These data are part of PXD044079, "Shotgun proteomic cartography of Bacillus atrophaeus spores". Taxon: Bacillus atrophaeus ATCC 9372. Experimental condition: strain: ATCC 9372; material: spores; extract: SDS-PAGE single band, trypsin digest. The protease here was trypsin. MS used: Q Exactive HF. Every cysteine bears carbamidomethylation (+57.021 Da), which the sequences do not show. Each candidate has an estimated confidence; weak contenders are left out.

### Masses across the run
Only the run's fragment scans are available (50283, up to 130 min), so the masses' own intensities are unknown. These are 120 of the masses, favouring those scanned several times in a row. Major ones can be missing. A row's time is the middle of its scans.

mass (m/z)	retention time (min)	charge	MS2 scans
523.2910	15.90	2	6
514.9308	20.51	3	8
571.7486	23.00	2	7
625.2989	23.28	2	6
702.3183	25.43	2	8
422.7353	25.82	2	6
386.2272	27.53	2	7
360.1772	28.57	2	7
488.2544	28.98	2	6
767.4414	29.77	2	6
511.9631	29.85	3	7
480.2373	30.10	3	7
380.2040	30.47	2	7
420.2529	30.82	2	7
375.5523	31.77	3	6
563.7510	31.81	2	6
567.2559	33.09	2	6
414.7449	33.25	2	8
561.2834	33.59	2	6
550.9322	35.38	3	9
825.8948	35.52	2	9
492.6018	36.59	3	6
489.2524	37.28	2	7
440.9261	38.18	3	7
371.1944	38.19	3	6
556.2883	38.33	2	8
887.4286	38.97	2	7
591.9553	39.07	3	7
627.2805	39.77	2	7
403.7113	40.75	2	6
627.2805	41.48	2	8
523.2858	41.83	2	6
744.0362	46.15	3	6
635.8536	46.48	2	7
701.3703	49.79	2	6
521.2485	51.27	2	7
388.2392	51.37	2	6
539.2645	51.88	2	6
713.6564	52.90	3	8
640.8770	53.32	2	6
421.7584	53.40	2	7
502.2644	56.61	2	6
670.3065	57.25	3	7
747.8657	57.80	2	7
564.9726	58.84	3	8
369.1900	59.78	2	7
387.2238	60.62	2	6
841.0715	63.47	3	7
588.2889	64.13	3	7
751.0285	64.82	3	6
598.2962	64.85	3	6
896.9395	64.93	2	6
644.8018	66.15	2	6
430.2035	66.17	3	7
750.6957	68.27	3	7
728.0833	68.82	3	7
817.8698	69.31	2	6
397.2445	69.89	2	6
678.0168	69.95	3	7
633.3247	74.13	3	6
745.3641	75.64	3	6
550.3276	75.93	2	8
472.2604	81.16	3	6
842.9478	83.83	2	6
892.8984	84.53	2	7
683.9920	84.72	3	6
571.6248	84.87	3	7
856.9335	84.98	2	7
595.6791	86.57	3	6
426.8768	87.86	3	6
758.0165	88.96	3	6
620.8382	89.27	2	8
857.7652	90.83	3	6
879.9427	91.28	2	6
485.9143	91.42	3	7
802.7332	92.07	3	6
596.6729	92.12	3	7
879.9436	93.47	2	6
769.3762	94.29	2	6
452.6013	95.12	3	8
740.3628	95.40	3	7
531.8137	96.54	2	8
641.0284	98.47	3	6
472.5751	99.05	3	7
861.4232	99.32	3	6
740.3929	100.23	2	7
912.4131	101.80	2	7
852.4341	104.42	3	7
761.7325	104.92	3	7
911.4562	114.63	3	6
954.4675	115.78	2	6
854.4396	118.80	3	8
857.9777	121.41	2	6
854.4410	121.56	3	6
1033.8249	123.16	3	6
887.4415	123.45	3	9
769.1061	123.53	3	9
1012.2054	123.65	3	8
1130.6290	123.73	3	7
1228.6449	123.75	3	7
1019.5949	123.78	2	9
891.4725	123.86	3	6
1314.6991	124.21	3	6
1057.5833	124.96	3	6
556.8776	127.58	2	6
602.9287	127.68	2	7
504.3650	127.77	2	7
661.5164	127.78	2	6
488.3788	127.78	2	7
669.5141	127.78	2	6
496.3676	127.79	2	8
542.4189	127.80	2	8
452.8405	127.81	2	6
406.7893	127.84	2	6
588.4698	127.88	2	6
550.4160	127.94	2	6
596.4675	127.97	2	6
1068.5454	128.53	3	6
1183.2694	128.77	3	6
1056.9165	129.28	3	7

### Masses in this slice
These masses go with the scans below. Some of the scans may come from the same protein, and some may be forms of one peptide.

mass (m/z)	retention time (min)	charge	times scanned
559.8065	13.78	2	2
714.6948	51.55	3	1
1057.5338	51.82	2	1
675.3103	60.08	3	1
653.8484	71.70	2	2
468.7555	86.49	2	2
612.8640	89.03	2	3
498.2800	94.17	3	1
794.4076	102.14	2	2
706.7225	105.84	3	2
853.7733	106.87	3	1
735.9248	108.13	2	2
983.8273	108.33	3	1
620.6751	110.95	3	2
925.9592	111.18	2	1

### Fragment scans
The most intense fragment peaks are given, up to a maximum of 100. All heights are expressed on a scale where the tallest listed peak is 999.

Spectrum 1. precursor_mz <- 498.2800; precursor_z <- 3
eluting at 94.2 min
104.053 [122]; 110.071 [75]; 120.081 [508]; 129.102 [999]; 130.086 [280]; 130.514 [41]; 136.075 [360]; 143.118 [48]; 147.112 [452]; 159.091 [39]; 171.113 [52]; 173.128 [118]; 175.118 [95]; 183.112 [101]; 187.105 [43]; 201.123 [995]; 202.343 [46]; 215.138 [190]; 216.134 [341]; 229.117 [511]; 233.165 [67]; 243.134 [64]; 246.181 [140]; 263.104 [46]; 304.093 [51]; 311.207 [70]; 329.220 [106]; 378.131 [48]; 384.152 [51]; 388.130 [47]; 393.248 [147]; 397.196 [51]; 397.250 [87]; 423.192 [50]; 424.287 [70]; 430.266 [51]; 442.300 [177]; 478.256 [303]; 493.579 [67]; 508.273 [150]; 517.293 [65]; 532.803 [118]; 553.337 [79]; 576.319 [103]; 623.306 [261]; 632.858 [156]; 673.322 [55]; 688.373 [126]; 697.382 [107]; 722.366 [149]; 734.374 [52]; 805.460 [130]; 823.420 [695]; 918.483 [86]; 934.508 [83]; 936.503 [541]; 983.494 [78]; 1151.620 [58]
Matched peaks: [(147.112, "y1 +K"), (246.181, "y2 +V"), (393.248, "y3 +F"), (508.273, "y4 +D"), (623.306, "y5 +D"), (722.366, "y6 +V"), (823.420, "y7 +T"), (936.503, "y8 +L"), (532.803, "y9 2+ +K"), (1151.620, "y10 +S"), (576.319, "y10 2+"), (632.858, "y11 2+ +L"), (697.382, "y12 2+ +E"), (229.117, "b2 +VE"), (129.102, "y1-H2O"), (130.086, "y1-NH3"), (918.483, "y8-H2O"), (688.373, "y12-H2O 2+"), (201.123, "a2"), (215.138, "int. LT"), (216.134, "int. SK"), (243.134, "int. EL"), (263.104, "int. DF"), (311.207, "int. LSK-H2O"), (329.220, "int. LSK"), (378.131, "int. DDF"), (430.266, "int. SKLT"), (442.300, "int. LSKL"), (120.081, "Imm-F")]
Putative peptide: VELSKLTVDDFVK
P(correct): 99%
Close rivals: none
From: ATP-dependent protease ATPase subunit HslU (hslU, A0ABM5LW89)

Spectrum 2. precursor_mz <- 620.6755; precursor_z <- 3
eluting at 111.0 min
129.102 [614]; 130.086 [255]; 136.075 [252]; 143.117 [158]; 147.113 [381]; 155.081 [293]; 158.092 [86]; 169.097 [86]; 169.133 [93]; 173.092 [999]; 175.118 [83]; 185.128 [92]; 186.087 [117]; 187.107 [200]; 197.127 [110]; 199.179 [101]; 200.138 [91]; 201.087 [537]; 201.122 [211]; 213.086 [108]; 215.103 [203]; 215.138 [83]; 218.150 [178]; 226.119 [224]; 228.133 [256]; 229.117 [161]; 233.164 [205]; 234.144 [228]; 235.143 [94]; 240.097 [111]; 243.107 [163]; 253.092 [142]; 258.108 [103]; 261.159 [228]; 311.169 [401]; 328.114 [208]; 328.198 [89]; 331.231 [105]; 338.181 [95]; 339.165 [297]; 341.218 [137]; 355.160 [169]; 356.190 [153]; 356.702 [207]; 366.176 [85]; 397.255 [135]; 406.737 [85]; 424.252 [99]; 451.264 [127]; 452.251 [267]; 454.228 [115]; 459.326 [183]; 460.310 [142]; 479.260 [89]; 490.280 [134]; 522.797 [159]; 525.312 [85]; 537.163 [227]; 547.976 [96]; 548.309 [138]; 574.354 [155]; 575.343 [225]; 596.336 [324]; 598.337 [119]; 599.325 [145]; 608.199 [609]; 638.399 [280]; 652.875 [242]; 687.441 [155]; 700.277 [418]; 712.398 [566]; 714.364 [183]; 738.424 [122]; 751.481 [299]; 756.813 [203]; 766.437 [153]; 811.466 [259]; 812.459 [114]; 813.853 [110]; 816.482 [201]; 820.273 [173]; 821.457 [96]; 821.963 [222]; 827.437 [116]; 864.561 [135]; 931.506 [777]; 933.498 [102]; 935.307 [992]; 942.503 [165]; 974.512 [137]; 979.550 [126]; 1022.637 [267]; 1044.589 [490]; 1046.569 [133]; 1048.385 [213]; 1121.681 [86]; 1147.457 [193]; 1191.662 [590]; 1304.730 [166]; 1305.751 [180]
Matched peaks: [(147.113, "y1 +K"), (218.150, "y2 +A"), (331.231, "y3 +I"), (459.326, "y4 +K"), (574.354, "y5 +D"), (687.441, "y6 +I"), (816.482, "y7 +E"), (931.506, "y8 +D"), (1044.589, "y9 +I"), (522.797, "y9 2+"), (1191.662, "y10 +F"), (596.336, "y10 2+"), (1304.730, "y11 +I"), (652.875, "y11 2+"), (766.437, "y14 2+ +GGI"), (201.087, "b2 +AE"), (129.102, "y1-H2O"), (130.086, "y1-NH3"), (200.138, "y2-H2O"), (201.122, "y2-NH3"), (821.457, "y15-H2O 2+"), (821.963, "y15-NH3 2+"), (173.092, "a2"), (228.133, "int. GGI"), (243.107, "int. QGG"), (341.218, "int. GGII"), (356.190, "int. QGGI")]
Putative peptide: AEQGGIIFIDEIDKIAK
P(correct): 99%
Close rivals: none
From: ATP-dependent protease ATPase subunit HslU (hslU, A0ABM5LW89)

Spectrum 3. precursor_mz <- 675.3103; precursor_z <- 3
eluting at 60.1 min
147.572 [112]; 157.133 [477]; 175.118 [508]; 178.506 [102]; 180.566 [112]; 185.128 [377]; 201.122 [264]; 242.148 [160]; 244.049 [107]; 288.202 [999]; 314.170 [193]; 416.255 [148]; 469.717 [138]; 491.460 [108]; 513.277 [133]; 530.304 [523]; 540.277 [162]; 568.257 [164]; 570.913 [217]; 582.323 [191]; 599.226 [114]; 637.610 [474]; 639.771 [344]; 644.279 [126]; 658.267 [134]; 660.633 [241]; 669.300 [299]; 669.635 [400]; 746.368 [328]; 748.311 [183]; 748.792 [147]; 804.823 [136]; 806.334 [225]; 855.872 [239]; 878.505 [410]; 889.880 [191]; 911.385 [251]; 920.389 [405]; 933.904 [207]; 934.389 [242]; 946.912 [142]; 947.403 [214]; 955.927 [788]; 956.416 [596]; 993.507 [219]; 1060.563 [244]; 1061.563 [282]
Matched peaks: [(175.118, "y1 +R"), (416.255, "y4 +IGA"), (530.304, "y5 +N"), (746.368, "y7 +TD"), (806.334, "y14 2+"), (855.872, "y15 2+ +V"), (570.913, "y15 3+"), (920.389, "y16 2+ +E"), (955.927, "y17 2+ +A"), (637.610, "y17 3+"), (185.128, "b2 +IA"), (314.170, "b3 +E"), (639.771, "b11 2+"), (804.823, "b14 2+ +TDN"), (889.880, "b16 2+ +IG"), (513.277, "y5-NH3"), (911.385, "y16-H2O 2+"), (946.912, "y17-H2O 2+"), (947.403, "y17-NH3 2+"), (157.133, "a2"), (669.300, "prec-H2O 3+"), (669.635, "prec-NH3 3+"), (242.148, "int. IGA")]
Putative peptide: IAEVAYHVNQDTDNIGAR with a calcium ion in place of two protons (+37.947 Da); the site is not settled
P(correct): 90%
Close rivals: none
From: ATP-dependent protease ATPase subunit HslU (hslU, A0ABM5LW89)

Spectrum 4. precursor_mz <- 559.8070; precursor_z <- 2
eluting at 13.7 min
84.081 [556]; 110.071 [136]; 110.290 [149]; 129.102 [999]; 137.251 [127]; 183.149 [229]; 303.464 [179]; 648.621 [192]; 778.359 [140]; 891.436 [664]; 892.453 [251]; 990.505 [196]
Matched peaks: [(778.359, "y7"), (891.436, "y8 +L"), (990.505, "y9 +V"), (129.102, "y1-H2O"), (84.081, "Imm-K-NH3")]
Putative peptide: KVLTNEEASK
P(correct): 90%
Close rivals: none
From: ATP-dependent protease ATPase subunit HslU (hslU, A0ABM5LW89)

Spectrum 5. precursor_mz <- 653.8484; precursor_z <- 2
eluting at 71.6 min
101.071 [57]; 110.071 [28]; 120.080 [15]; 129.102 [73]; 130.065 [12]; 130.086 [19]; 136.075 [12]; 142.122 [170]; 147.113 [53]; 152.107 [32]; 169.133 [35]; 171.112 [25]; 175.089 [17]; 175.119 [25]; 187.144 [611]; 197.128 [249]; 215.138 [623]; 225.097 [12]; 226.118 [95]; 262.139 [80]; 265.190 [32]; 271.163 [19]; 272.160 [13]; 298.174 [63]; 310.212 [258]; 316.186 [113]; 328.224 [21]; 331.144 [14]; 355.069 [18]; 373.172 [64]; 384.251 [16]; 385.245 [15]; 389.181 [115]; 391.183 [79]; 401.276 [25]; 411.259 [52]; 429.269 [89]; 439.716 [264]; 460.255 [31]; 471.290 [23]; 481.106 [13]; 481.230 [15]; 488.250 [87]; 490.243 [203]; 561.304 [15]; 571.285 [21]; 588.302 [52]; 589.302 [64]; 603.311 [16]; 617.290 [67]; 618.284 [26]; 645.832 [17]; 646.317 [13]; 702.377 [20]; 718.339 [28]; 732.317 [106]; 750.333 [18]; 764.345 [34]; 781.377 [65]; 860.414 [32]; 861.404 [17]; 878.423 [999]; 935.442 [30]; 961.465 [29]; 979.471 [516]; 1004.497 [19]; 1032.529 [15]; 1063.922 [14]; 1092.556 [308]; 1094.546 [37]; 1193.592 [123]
Matched peaks: [(147.113, "y1 +K"), (262.139, "y2 +D"), (391.183, "y3 +E"), (490.243, "y4 +V"), (781.377, "y6 +QY"), (878.423, "y7 +P"), (439.716, "y7 2+"), (979.471, "y8 +T"), (1092.556, "y9 +I"), (1193.592, "y10 +T"), (215.138, "b2 +IT"), (328.224, "b3 +I"), (429.269, "b4 +T"), (129.102, "y1-H2O"), (130.086, "y1-NH3"), (373.172, "y3-H2O"), (764.345, "y6-NH3"), (860.414, "y7-H2O"), (861.404, "y7-NH3"), (961.465, "y8-H2O"), (481.230, "y8-H2O 2+"), (588.302, "y10-H2O 2+"), (197.128, "b2-H2O"), (310.212, "b3-H2O"), (411.259, "b4-H2O"), (187.144, "a2"), (401.276, "a4"), (226.118, "int. PQ"), (298.174, "int. TIT-H2O"), (316.186, "int. TIT"), (389.181, "int. PQY"), (488.250, "int. PQYV"), (617.290, "int. PQYVE"), (732.317, "int. PQYVED"), (101.071, "Imm-Q"), (136.075, "Imm-Y")]
Putative peptide: ITITPQYVEDK
P(correct): 99%
Close rivals: none
From: ATP-dependent protease ATPase subunit HslU (hslU, A0ABM5LW89)

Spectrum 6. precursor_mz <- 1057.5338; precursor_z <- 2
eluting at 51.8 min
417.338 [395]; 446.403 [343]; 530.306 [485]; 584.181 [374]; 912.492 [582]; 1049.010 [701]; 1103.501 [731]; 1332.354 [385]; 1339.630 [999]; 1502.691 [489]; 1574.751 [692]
Matched peaks: [(530.306, "y5"), (1103.501, "y10"), (1339.630, "y12 +HV"), (1502.691, "y13 +Y"), (912.492, "b8"), (1049.010, "prec-NH3 2+")]
Putative peptide: KIAEVAYHVNQDTDNIGAR
P(correct): 90%
Close rivals: none
From: ATP-dependent protease ATPase subunit HslU (hslU, A0ABM5LW89)

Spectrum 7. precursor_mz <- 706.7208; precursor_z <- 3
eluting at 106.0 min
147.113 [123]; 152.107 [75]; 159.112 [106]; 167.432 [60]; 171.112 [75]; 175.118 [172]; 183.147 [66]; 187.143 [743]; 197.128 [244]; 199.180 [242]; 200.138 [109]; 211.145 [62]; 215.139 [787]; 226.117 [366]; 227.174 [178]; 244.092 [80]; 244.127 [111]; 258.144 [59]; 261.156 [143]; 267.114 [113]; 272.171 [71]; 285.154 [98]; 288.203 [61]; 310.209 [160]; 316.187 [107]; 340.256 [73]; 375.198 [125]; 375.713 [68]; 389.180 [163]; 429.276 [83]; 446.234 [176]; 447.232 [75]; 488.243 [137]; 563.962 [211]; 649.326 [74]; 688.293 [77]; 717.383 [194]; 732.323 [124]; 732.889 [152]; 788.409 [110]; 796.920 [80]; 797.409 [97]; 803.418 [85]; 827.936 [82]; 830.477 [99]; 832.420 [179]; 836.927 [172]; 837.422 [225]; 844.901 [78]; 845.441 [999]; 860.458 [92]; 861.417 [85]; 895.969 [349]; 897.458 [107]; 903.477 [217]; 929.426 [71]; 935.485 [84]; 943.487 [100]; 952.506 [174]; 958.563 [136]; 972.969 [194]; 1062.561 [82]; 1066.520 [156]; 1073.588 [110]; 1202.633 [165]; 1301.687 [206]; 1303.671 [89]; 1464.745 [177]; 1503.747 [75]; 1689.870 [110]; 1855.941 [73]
Against scan 5, the neutral mass is about 811.46 Da heavier. Shared peaks include scan 5's b2, b4 and y1. Moved by the same mass, divided by the ion's charge: that scan's y2 to 1073.588 (y10 here), y3 to 1202.633 (y11 here), y4 to 1301.687 (y12 here), y7 to 1689.870 (y15 here), y7 2+ to 845.441 (y15 2+ here).
Matched peaks: [(147.113, "y1 +K"), (261.156, "y2 +N"), (375.198, "y3 +N"), (446.234, "y4 +A"), (717.383, "y7 +GTI"), (830.477, "y8 +L"), (958.563, "y9 +K"), (1073.588, "y10 +D"), (1202.633, "y11 +E"), (1301.687, "y12 +V"), (1464.745, "y13 +Y"), (732.889, "y13 2+"), (796.920, "y14 2+ +Q"), (1689.870, "y15 +P"), (845.441, "y15 2+"), (895.969, "y16 2+ +T"), (952.506, "y17 2+ +I"), (215.139, "b2 +IT"), (429.276, "b4 +IT"), (244.127, "y2-NH3"), (788.409, "y14-NH3 2+"), (836.927, "y15-NH3 2+"), (943.487, "y17-H2O 2+"), (197.128, "b2-H2O"), (310.209, "b3-H2O"), (187.143, "a2"), (171.112, "int. LG"), (226.117, "int. PQ"), (316.187, "int. TIT"), (389.180, "int. PQY"), (732.323, "int. PQYVED"), (837.422, "y15-NH3 2+ isotope")]
Putative peptide: ITITPQYVEDKLGTIANNK
P(correct): 99%
Close rivals: none
From: ATP-dependent protease ATPase subunit HslU (hslU, A0ABM5LW89)

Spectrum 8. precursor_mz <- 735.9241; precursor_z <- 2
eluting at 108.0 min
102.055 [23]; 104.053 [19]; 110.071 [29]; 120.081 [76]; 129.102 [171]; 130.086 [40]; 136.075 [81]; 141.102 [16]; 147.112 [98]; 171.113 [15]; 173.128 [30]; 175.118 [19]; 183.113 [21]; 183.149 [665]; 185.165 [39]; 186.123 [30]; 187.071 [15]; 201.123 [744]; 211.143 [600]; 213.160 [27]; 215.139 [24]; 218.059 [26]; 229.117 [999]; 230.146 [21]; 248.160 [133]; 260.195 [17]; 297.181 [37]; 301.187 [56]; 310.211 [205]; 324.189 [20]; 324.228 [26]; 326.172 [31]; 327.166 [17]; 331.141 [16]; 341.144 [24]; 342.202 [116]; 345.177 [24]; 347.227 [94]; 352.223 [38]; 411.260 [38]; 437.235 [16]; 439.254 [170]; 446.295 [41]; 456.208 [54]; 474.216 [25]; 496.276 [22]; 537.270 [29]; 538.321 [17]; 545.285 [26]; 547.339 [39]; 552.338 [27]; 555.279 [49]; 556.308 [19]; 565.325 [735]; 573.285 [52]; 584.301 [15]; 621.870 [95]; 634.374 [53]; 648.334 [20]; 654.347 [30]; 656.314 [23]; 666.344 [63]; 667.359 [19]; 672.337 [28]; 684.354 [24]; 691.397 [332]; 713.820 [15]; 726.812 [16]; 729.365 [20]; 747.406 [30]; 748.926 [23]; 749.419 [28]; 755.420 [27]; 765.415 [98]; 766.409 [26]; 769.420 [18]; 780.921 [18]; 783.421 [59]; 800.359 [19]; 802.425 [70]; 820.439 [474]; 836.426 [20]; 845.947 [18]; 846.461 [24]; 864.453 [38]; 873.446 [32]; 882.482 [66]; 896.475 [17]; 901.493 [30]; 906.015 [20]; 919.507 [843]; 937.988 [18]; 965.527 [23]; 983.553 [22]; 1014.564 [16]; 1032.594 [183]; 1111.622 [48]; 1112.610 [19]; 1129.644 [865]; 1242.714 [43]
Matched peaks: [(147.112, "y1 +K"), (248.160, "y2 +T"), (347.227, "y3 +V"), (446.295, "y4 +V"), (547.339, "y5 +T"), (634.374, "y6 +S"), (691.397, "y7 +G"), (820.439, "y8 +E"), (919.507, "y9 +V"), (1032.594, "y10 +I"), (1129.644, "y11 +P"), (565.325, "y11 2+"), (621.870, "y12 2+ +L"), (229.117, "b2 +DI"), (342.202, "b3 +L"), (439.254, "b4 +P"), (552.338, "b5 +I"), (129.102, "y1-H2O"), (130.086, "y1-NH3"), (230.146, "y2-H2O"), (802.425, "y8-H2O"), (901.493, "y9-H2O"), (1112.610, "y11-NH3"), (324.189, "b3-H2O"), (201.123, "a2"), (411.260, "a4"), (183.149, "int. LP-CO"), (185.165, "int. IV-CO"), (187.071, "int. EG"), (211.143, "int. LP"), (213.160, "int. IV"), (310.211, "int. PIV"), (324.228, "int. ILP"), (345.177, "int. GSTV"), (496.276, "int. PIVEG"), (102.055, "Imm-E")]
Putative peptide: DILPIVEGSTVVTK
P(correct): 99%
Close rivals: none
From: ATP-dependent protease ATPase subunit HslU (hslU, A0ABM5LW89)

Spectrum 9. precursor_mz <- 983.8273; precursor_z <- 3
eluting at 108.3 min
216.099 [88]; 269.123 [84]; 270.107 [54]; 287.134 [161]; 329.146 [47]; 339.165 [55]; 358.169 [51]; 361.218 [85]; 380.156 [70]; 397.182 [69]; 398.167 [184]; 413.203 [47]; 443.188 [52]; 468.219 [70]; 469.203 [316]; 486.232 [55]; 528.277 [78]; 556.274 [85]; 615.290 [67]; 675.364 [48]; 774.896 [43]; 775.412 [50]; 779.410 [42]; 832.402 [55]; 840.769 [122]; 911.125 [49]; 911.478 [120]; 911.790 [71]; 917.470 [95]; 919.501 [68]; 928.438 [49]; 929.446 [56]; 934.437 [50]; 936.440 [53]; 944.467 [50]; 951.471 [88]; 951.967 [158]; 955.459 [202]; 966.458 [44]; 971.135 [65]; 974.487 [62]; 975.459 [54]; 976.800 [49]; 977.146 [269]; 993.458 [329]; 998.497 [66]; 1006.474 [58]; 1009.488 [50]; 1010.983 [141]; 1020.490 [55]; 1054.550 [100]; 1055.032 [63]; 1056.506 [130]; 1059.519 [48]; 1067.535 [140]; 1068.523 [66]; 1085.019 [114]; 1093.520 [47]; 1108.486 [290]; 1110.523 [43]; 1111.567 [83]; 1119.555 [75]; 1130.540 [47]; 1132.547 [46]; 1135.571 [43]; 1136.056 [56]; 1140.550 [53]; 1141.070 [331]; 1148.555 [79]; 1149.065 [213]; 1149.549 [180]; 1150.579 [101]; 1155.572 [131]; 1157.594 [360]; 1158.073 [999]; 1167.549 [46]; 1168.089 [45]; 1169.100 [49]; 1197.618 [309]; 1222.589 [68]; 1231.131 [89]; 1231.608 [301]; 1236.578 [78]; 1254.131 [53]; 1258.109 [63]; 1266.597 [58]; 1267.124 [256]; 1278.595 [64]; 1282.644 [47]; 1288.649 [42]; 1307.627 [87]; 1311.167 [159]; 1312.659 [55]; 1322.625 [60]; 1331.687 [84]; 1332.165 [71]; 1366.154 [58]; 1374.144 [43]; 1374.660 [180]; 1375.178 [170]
Relative to scan 2, the neutral mass is about 1089.46 Da heavier. Shifted by that mass, divided by the ion's charge: scan 2's y1 to 1236.578 (y13 here), y2 to 1307.627 (y14 here), y9 2+ to 1067.535 (y21 2+ here), y10 2+ to 1141.070 (y22 2+ here), y11 2+ to 1197.618 (y23 2+ here).
Matched peaks: [(361.218, "y3 +VSR"), (936.440, "y10"), (993.458, "y11 +G"), (1108.486, "y12 +N[Deamidated]"), (1236.578, "y13 +K"), (1307.627, "y14 +A"), (774.896, "y16 2+ +KI"), (832.402, "y17 2+ +D"), (1010.983, "y20 2+ +DEI"), (1067.535, "y21 2+ +I"), (1141.070, "y22 2+ +F"), (1197.618, "y23 2+ +I"), (1254.131, "y24 2+ +I"), (1282.644, "y25 2+ +G"), (1311.167, "y26 2+ +G"), (1375.178, "y27 2+ +Q"), (329.146, "b3 +AEQ"), (443.188, "b5 +GG"), (556.274, "b6 +I"), (975.459, "y11-H2O"), (944.467, "y19-H2O 2+"), (1132.547, "y22-NH3 2+"), (1155.572, "b11-H2O"), (528.277, "a6"), (216.099, "int. GAS"), (358.169, "int. KN[Deamidated]GG")]
Putative peptide: AEQGGIIFIDEIDKIAKN[Deamidated]GGASSSADVSR
P(correct): 99%
Close rivals: none
From: ATP-dependent protease ATPase subunit HslU (hslU, A0ABM5LW89)

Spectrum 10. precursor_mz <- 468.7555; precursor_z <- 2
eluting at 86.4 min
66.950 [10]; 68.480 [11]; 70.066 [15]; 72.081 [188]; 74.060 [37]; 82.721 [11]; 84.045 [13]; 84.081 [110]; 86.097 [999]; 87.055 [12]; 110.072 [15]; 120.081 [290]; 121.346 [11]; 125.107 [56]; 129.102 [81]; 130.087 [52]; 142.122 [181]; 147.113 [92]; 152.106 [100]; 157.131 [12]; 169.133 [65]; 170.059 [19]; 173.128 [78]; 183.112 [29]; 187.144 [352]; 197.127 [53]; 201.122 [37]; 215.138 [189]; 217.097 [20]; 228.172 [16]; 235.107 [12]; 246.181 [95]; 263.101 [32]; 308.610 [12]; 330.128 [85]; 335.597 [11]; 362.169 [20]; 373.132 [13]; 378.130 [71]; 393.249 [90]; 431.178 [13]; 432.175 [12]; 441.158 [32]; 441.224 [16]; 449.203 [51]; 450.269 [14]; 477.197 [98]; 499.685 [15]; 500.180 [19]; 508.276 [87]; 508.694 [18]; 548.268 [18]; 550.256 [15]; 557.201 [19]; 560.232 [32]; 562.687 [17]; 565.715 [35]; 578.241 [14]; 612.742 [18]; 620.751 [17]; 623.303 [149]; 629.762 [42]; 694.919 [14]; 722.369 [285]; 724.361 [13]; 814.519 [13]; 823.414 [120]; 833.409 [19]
Against scan 1, this peptide measures about 556.32 Da lighter. Shared peaks include that scan's y1, y2, y3, y4, y5, y6 and y7.
Matched peaks: [(147.113, "y1 +K"), (246.181, "y2 +V"), (393.249, "y3 +F"), (508.276, "y4 +D"), (623.303, "y5 +D"), (722.369, "y6 +V"), (823.414, "y7 +T"), (215.138, "b2 +LT"), (129.102, "y1-H2O"), (130.087, "y1-NH3"), (228.172, "y2-H2O"), (197.127, "b2-H2O"), (187.144, "a2"), (173.128, "int. TV-CO"), (183.112, "int. TV-H2O"), (201.122, "int. TV"), (235.107, "int. DF-CO"), (263.101, "int. DF"), (330.128, "int. VDD"), (362.169, "int. DFV"), (378.130, "int. DDF"), (431.178, "int. TVDD"), (477.197, "int. VDDF"), (72.081, "Imm-V"), (74.060, "Imm-T"), (84.081, "Imm-K-NH3"), (86.097, "Imm-L/I"), (120.081, "Imm-F")]
Putative peptide: LTVDDFVK
P(correct): 99%
Close rivals: none
From: ATP-dependent protease ATPase subunit HslU (hslU, A0ABM5LW89)

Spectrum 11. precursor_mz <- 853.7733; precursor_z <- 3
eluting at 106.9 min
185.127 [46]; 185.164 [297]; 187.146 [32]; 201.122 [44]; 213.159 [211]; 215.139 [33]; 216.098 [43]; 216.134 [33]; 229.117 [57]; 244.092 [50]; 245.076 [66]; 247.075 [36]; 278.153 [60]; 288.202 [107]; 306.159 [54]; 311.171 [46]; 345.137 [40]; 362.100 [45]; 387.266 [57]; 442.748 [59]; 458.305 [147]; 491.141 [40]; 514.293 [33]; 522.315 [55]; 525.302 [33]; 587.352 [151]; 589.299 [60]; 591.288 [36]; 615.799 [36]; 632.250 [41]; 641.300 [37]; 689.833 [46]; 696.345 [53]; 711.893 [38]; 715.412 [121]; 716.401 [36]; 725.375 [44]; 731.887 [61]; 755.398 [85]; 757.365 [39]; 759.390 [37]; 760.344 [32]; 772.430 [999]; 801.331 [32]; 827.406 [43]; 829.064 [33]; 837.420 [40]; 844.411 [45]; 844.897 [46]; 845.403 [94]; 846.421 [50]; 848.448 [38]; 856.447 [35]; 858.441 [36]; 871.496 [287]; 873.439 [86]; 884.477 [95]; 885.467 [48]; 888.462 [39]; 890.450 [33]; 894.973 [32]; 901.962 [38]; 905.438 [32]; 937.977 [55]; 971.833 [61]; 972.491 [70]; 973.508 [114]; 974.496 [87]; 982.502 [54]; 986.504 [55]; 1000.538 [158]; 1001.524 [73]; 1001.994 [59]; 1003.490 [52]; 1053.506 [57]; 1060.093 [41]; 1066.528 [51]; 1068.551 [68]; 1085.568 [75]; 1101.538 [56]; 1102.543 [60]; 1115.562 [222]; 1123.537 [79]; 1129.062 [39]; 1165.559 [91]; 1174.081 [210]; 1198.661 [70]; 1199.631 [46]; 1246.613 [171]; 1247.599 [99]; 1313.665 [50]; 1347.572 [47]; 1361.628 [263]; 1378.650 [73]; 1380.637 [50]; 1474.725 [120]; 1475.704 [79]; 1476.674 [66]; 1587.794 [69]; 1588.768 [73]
Matched peaks: [(288.202, "y2 +LR"), (387.266, "y3 +V"), (458.305, "y4 +A"), (587.352, "y5 +E"), (715.412, "y6 +Q"), (772.430, "y7 +G"), (871.496, "y8 +V"), (1000.538, "y9 +E"), (1115.562, "y10 +D"), (1246.613, "y11 +M"), (1361.628, "y12 +D"), (1474.725, "y13 +I"), (1587.794, "y14 +L"), (858.441, "y15 2+ +K"), (901.962, "y16 2+ +S"), (1001.994, "y18 2+ +EA"), (1066.528, "y19 2+ +E"), (1123.537, "y20 2+ +N"), (1174.081, "y21 2+ +T"), (213.159, "b2 +VL"), (757.365, "b7"), (844.411, "b8 +S"), (972.491, "b9 +K"), (1085.568, "b10 +L"), (1198.661, "b11 +I"), (1313.665, "b12 +D"), (844.897, "b15 2+ +MDE"), (755.398, "y7-NH3"), (1165.559, "y21-NH3 2+"), (1068.551, "b10-NH3"), (185.164, "a2"), (201.122, "int. ID-CO"), (215.139, "int. LT"), (216.098, "int. TN"), (216.134, "int. SK"), (229.117, "int. ID"), (244.092, "int. NE"), (245.076, "int. DE"), (247.075, "int. DM"), (345.137, "int. TNE"), (362.100, "int. DMD"), (491.141, "int. DMDE")]
Putative peptide: VLTNEEASKLIDMDEVGQEAVLR
P(correct): 99%
Close rivals: none
From: ATP-dependent protease ATPase subunit HslU (hslU, A0ABM5LW89)

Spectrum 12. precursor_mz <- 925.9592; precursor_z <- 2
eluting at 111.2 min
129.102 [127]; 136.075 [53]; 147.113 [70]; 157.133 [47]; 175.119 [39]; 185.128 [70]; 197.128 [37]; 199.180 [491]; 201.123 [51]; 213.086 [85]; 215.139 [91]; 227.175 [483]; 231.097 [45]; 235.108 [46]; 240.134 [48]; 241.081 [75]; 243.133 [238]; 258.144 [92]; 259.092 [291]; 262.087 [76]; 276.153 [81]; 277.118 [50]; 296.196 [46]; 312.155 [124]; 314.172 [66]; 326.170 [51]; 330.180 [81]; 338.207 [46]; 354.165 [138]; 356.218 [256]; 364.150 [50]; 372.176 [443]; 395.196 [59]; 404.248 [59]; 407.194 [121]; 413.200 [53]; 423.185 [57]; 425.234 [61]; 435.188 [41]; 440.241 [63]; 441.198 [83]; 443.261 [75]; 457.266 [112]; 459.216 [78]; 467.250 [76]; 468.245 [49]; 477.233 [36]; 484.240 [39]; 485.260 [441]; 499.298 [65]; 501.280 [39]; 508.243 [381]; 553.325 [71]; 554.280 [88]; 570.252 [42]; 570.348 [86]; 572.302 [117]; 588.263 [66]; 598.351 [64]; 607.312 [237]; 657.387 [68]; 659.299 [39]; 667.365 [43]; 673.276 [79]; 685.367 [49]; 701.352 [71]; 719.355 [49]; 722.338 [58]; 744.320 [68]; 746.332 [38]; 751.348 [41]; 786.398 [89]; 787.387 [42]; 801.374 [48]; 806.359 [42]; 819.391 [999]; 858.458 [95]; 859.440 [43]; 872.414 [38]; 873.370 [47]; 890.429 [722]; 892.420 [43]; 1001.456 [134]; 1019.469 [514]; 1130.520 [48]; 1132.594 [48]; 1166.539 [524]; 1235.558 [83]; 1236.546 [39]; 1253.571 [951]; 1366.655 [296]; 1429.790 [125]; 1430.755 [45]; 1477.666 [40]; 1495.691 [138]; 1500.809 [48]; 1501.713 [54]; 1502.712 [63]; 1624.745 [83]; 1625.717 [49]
Matched peaks: [(147.113, "y1 +K"), (276.153, "y2 +E"), (407.194, "y3 +M"), (508.243, "y4 +T"), (607.312, "y5 +V"), (722.338, "y6 +D"), (819.391, "y7 +P"), (890.429, "y8 +A"), (1019.469, "y9 +E"), (1166.539, "y10 +F"), (1253.571, "y11 +S"), (1366.655, "y12 +L"), (1495.691, "y13 +E"), (1624.745, "y14 +E"), (227.175, "b2 +LL"), (356.218, "b3 +E"), (485.260, "b4 +E"), (129.102, "y1-H2O"), (258.144, "y2-H2O"), (801.374, "y7-H2O"), (872.414, "y8-H2O"), (1001.456, "y9-H2O"), (1235.558, "y11-H2O"), (1236.546, "y11-NH3"), (338.207, "b3-H2O"), (467.250, "b4-H2O"), (667.365, "b6-H2O"), (199.180, "a2"), (457.266, "a4"), (201.123, "int. LS"), (213.086, "int. PD"), (215.139, "int. LE-CO"), (231.097, "int. EE-CO"), (235.108, "int. SF"), (241.081, "int. EE-H2O"), (243.133, "int. LE"), (259.092, "int. EE"), (277.118, "int. FE"), (312.155, "int. PDV"), (354.165, "int. LEE-H2O"), (364.150, "int. SFE"), (372.176, "int. LEE"), (413.200, "int. PDVT"), (435.188, "int. SFEA"), (477.233, "int. ELSF")]
Putative peptide: LLEELSFEAPDVTMEK
P(correct): 99%
Close rivals: none
From: ATP-dependent protease ATPase subunit HslU (hslU, A0ABM5LW89)

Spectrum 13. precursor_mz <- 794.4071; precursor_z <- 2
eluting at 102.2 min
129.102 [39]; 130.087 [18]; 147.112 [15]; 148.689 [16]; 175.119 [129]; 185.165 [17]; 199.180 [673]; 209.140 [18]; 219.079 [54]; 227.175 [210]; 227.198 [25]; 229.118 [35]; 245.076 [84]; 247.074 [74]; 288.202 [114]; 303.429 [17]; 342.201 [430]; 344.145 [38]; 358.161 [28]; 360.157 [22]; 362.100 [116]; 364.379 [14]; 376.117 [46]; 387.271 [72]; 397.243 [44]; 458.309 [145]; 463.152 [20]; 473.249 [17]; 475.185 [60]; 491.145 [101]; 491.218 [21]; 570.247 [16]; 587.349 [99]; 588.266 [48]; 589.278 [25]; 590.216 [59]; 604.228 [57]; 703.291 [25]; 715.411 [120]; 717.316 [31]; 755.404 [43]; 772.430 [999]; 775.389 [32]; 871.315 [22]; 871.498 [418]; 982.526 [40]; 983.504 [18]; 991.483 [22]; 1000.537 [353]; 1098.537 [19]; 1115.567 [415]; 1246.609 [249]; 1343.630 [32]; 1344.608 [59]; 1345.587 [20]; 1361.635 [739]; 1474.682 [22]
Against scan 11, this peptide measures about 971.50 Da lighter. The peaks in common include that scan's y5, y6, y7, y8, y9, y10, y11 and y12.
Matched peaks: [(175.119, "y1 +R"), (288.202, "y2 +L"), (387.271, "y3 +V"), (458.309, "y4 +A"), (587.349, "y5 +E"), (715.411, "y6 +Q"), (772.430, "y7 +G"), (871.498, "y8 +V"), (1000.537, "y9 +E"), (1115.567, "y10 +D"), (1246.609, "y11 +M"), (1361.635, "y12 +D"), (227.175, "b2 +LI"), (342.201, "b3 +D"), (588.266, "b5 +MD"), (717.316, "b6 +E"), (755.404, "y7-NH3"), (982.526, "y9-H2O"), (1098.537, "y10-NH3"), (1343.630, "y12-H2O"), (1344.608, "y12-NH3"), (199.180, "a2"), (219.079, "int. DM-CO"), (229.118, "int. ID"), (245.076, "int. DE"), (247.074, "int. DM"), (344.145, "int. DEV"), (360.157, "int. IDM"), (362.100, "int. DMD"), (376.117, "int. MDE"), (475.185, "int. IDMD"), (491.145, "int. DMDE")]
Putative peptide: LIDMDEVGQEAVLR
P(correct): 99%
Close rivals: none
From: ATP-dependent protease ATPase subunit HslU (hslU, A0ABM5LW89)

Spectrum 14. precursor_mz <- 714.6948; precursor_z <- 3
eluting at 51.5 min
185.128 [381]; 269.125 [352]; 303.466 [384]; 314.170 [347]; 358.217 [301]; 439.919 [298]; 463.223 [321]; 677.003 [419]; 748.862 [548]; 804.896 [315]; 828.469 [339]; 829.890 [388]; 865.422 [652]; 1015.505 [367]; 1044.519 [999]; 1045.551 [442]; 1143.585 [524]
Relative to scan 3, this peptide measures about 118.15 Da heavier. Recurring here: scan 3's b2 and b3. Moved by the same mass, divided by the ion's charge: scan 3's y14 2+ to 865.422 (y15 2+ here), y17 3+ to 677.003 (y18 3+ here).
Matched peaks: [(829.890, "y14 2+"), (865.422, "y15 2+ +A"), (677.003, "y18 3+ +AEV"), (185.128, "b2 +IA"), (314.170, "b3 +E")]
Putative peptide: IAEVAYHVNQDTDNIGARR
P(correct): 60%
Close rivals: another sequence or form 40%
From: ATP-dependent protease ATPase subunit HslU (hslU, A0ABM5LW89), if the peptide is right

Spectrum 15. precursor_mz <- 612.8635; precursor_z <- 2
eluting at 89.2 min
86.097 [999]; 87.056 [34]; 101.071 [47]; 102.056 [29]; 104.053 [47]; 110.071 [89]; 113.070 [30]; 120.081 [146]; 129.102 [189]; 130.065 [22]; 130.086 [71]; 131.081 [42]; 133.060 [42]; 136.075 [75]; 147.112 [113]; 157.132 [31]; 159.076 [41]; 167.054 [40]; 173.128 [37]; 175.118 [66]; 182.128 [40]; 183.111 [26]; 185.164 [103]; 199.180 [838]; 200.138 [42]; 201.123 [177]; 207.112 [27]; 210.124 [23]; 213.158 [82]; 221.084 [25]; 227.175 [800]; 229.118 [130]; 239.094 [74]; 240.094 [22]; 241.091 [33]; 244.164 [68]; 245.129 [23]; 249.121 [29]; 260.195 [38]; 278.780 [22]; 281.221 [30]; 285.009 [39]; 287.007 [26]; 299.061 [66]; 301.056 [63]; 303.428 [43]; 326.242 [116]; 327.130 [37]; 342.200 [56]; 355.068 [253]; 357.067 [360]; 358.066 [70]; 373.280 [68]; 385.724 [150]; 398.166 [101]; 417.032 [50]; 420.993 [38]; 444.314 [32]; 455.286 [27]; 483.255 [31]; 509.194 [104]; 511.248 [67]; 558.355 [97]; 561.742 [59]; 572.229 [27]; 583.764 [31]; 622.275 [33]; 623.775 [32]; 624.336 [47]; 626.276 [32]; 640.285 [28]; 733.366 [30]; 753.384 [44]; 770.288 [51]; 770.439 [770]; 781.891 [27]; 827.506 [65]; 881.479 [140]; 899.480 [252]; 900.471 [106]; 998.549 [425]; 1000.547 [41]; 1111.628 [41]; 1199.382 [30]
Matched peaks: [(147.112, "y1 +K"), (260.195, "y2 +L"), (373.280, "y3 +L"), (444.314, "y4 +A"), (558.355, "y5 +N"), (770.439, "y7 +PD"), (385.724, "y7 2+"), (899.480, "y8 +E"), (998.549, "y9 +V"), (1111.628, "y10 +L"), (227.175, "b2 +IL"), (326.242, "b3 +V"), (455.286, "b4 +E"), (129.102, "y1-H2O"), (130.086, "y1-NH3"), (881.479, "y8-H2O"), (199.180, "a2"), (185.164, "int. LV-CO"), (201.123, "int. VE-CO"), (213.158, "int. LV"), (229.118, "int. VE"), (327.130, "int. PDN"), (342.200, "int. LVE"), (398.166, "int. PDNA"), (511.248, "int. PDNAL"), (624.336, "int. PDNALL"), (86.097, "Imm-L/I"), (87.056, "Imm-N"), (102.056, "Imm-E")]
Putative peptide: ILVEPDNALLK
P(correct): 99%
Close rivals: none
From: ATP-dependent protease ATPase subunit HslU (hslU, A0ABM5LW89)

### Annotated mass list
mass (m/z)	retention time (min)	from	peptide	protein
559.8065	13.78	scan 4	KVLTNEEASK	hslU
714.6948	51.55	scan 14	IAEVAYHVNQDTDNIGARR (uncertain)	hslU, if the peptide is right
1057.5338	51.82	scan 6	KIAEVAYHVNQDTDNIGAR	hslU
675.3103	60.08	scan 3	IAEVAYHVNQDTDNIGAR plus a calcium ion in place of two protons (+37.947 Da), site not determined	hslU
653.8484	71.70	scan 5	ITITPQYVEDK	hslU
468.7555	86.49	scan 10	LTVDDFVK	hslU
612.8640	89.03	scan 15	ILVEPDNALLK	hslU
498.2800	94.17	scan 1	VELSKLTVDDFVK	hslU
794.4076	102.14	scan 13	LIDMDEVGQEAVLR	hslU
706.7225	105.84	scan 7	ITITPQYVEDKLGTIANNK	hslU
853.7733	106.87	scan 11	VLTNEEASKLIDMDEVGQEAVLR	hslU
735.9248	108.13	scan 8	DILPIVEGSTVVTK	hslU
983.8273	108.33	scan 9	AEQGGIIFIDEIDKIAKN[Deamidated]GGASSSADVSR	hslU
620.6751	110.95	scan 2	AEQGGIIFIDEIDKIAK	hslU
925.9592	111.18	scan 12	LLEELSFEAPDVTMEK	hslU

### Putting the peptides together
- Scans 1, 2, 3, 4, 5, 6, 7, 8, 9, 10, 11, 12, 13 and 15: 14 peptides of ATP-dependent protease ATPase subunit HslU (hslU, A0ABM5LW89). These scans cover residues 246-298, 304-317, 354-377, 399-417 and 426-460 of its 467 residues. Scan 14 may belong here too.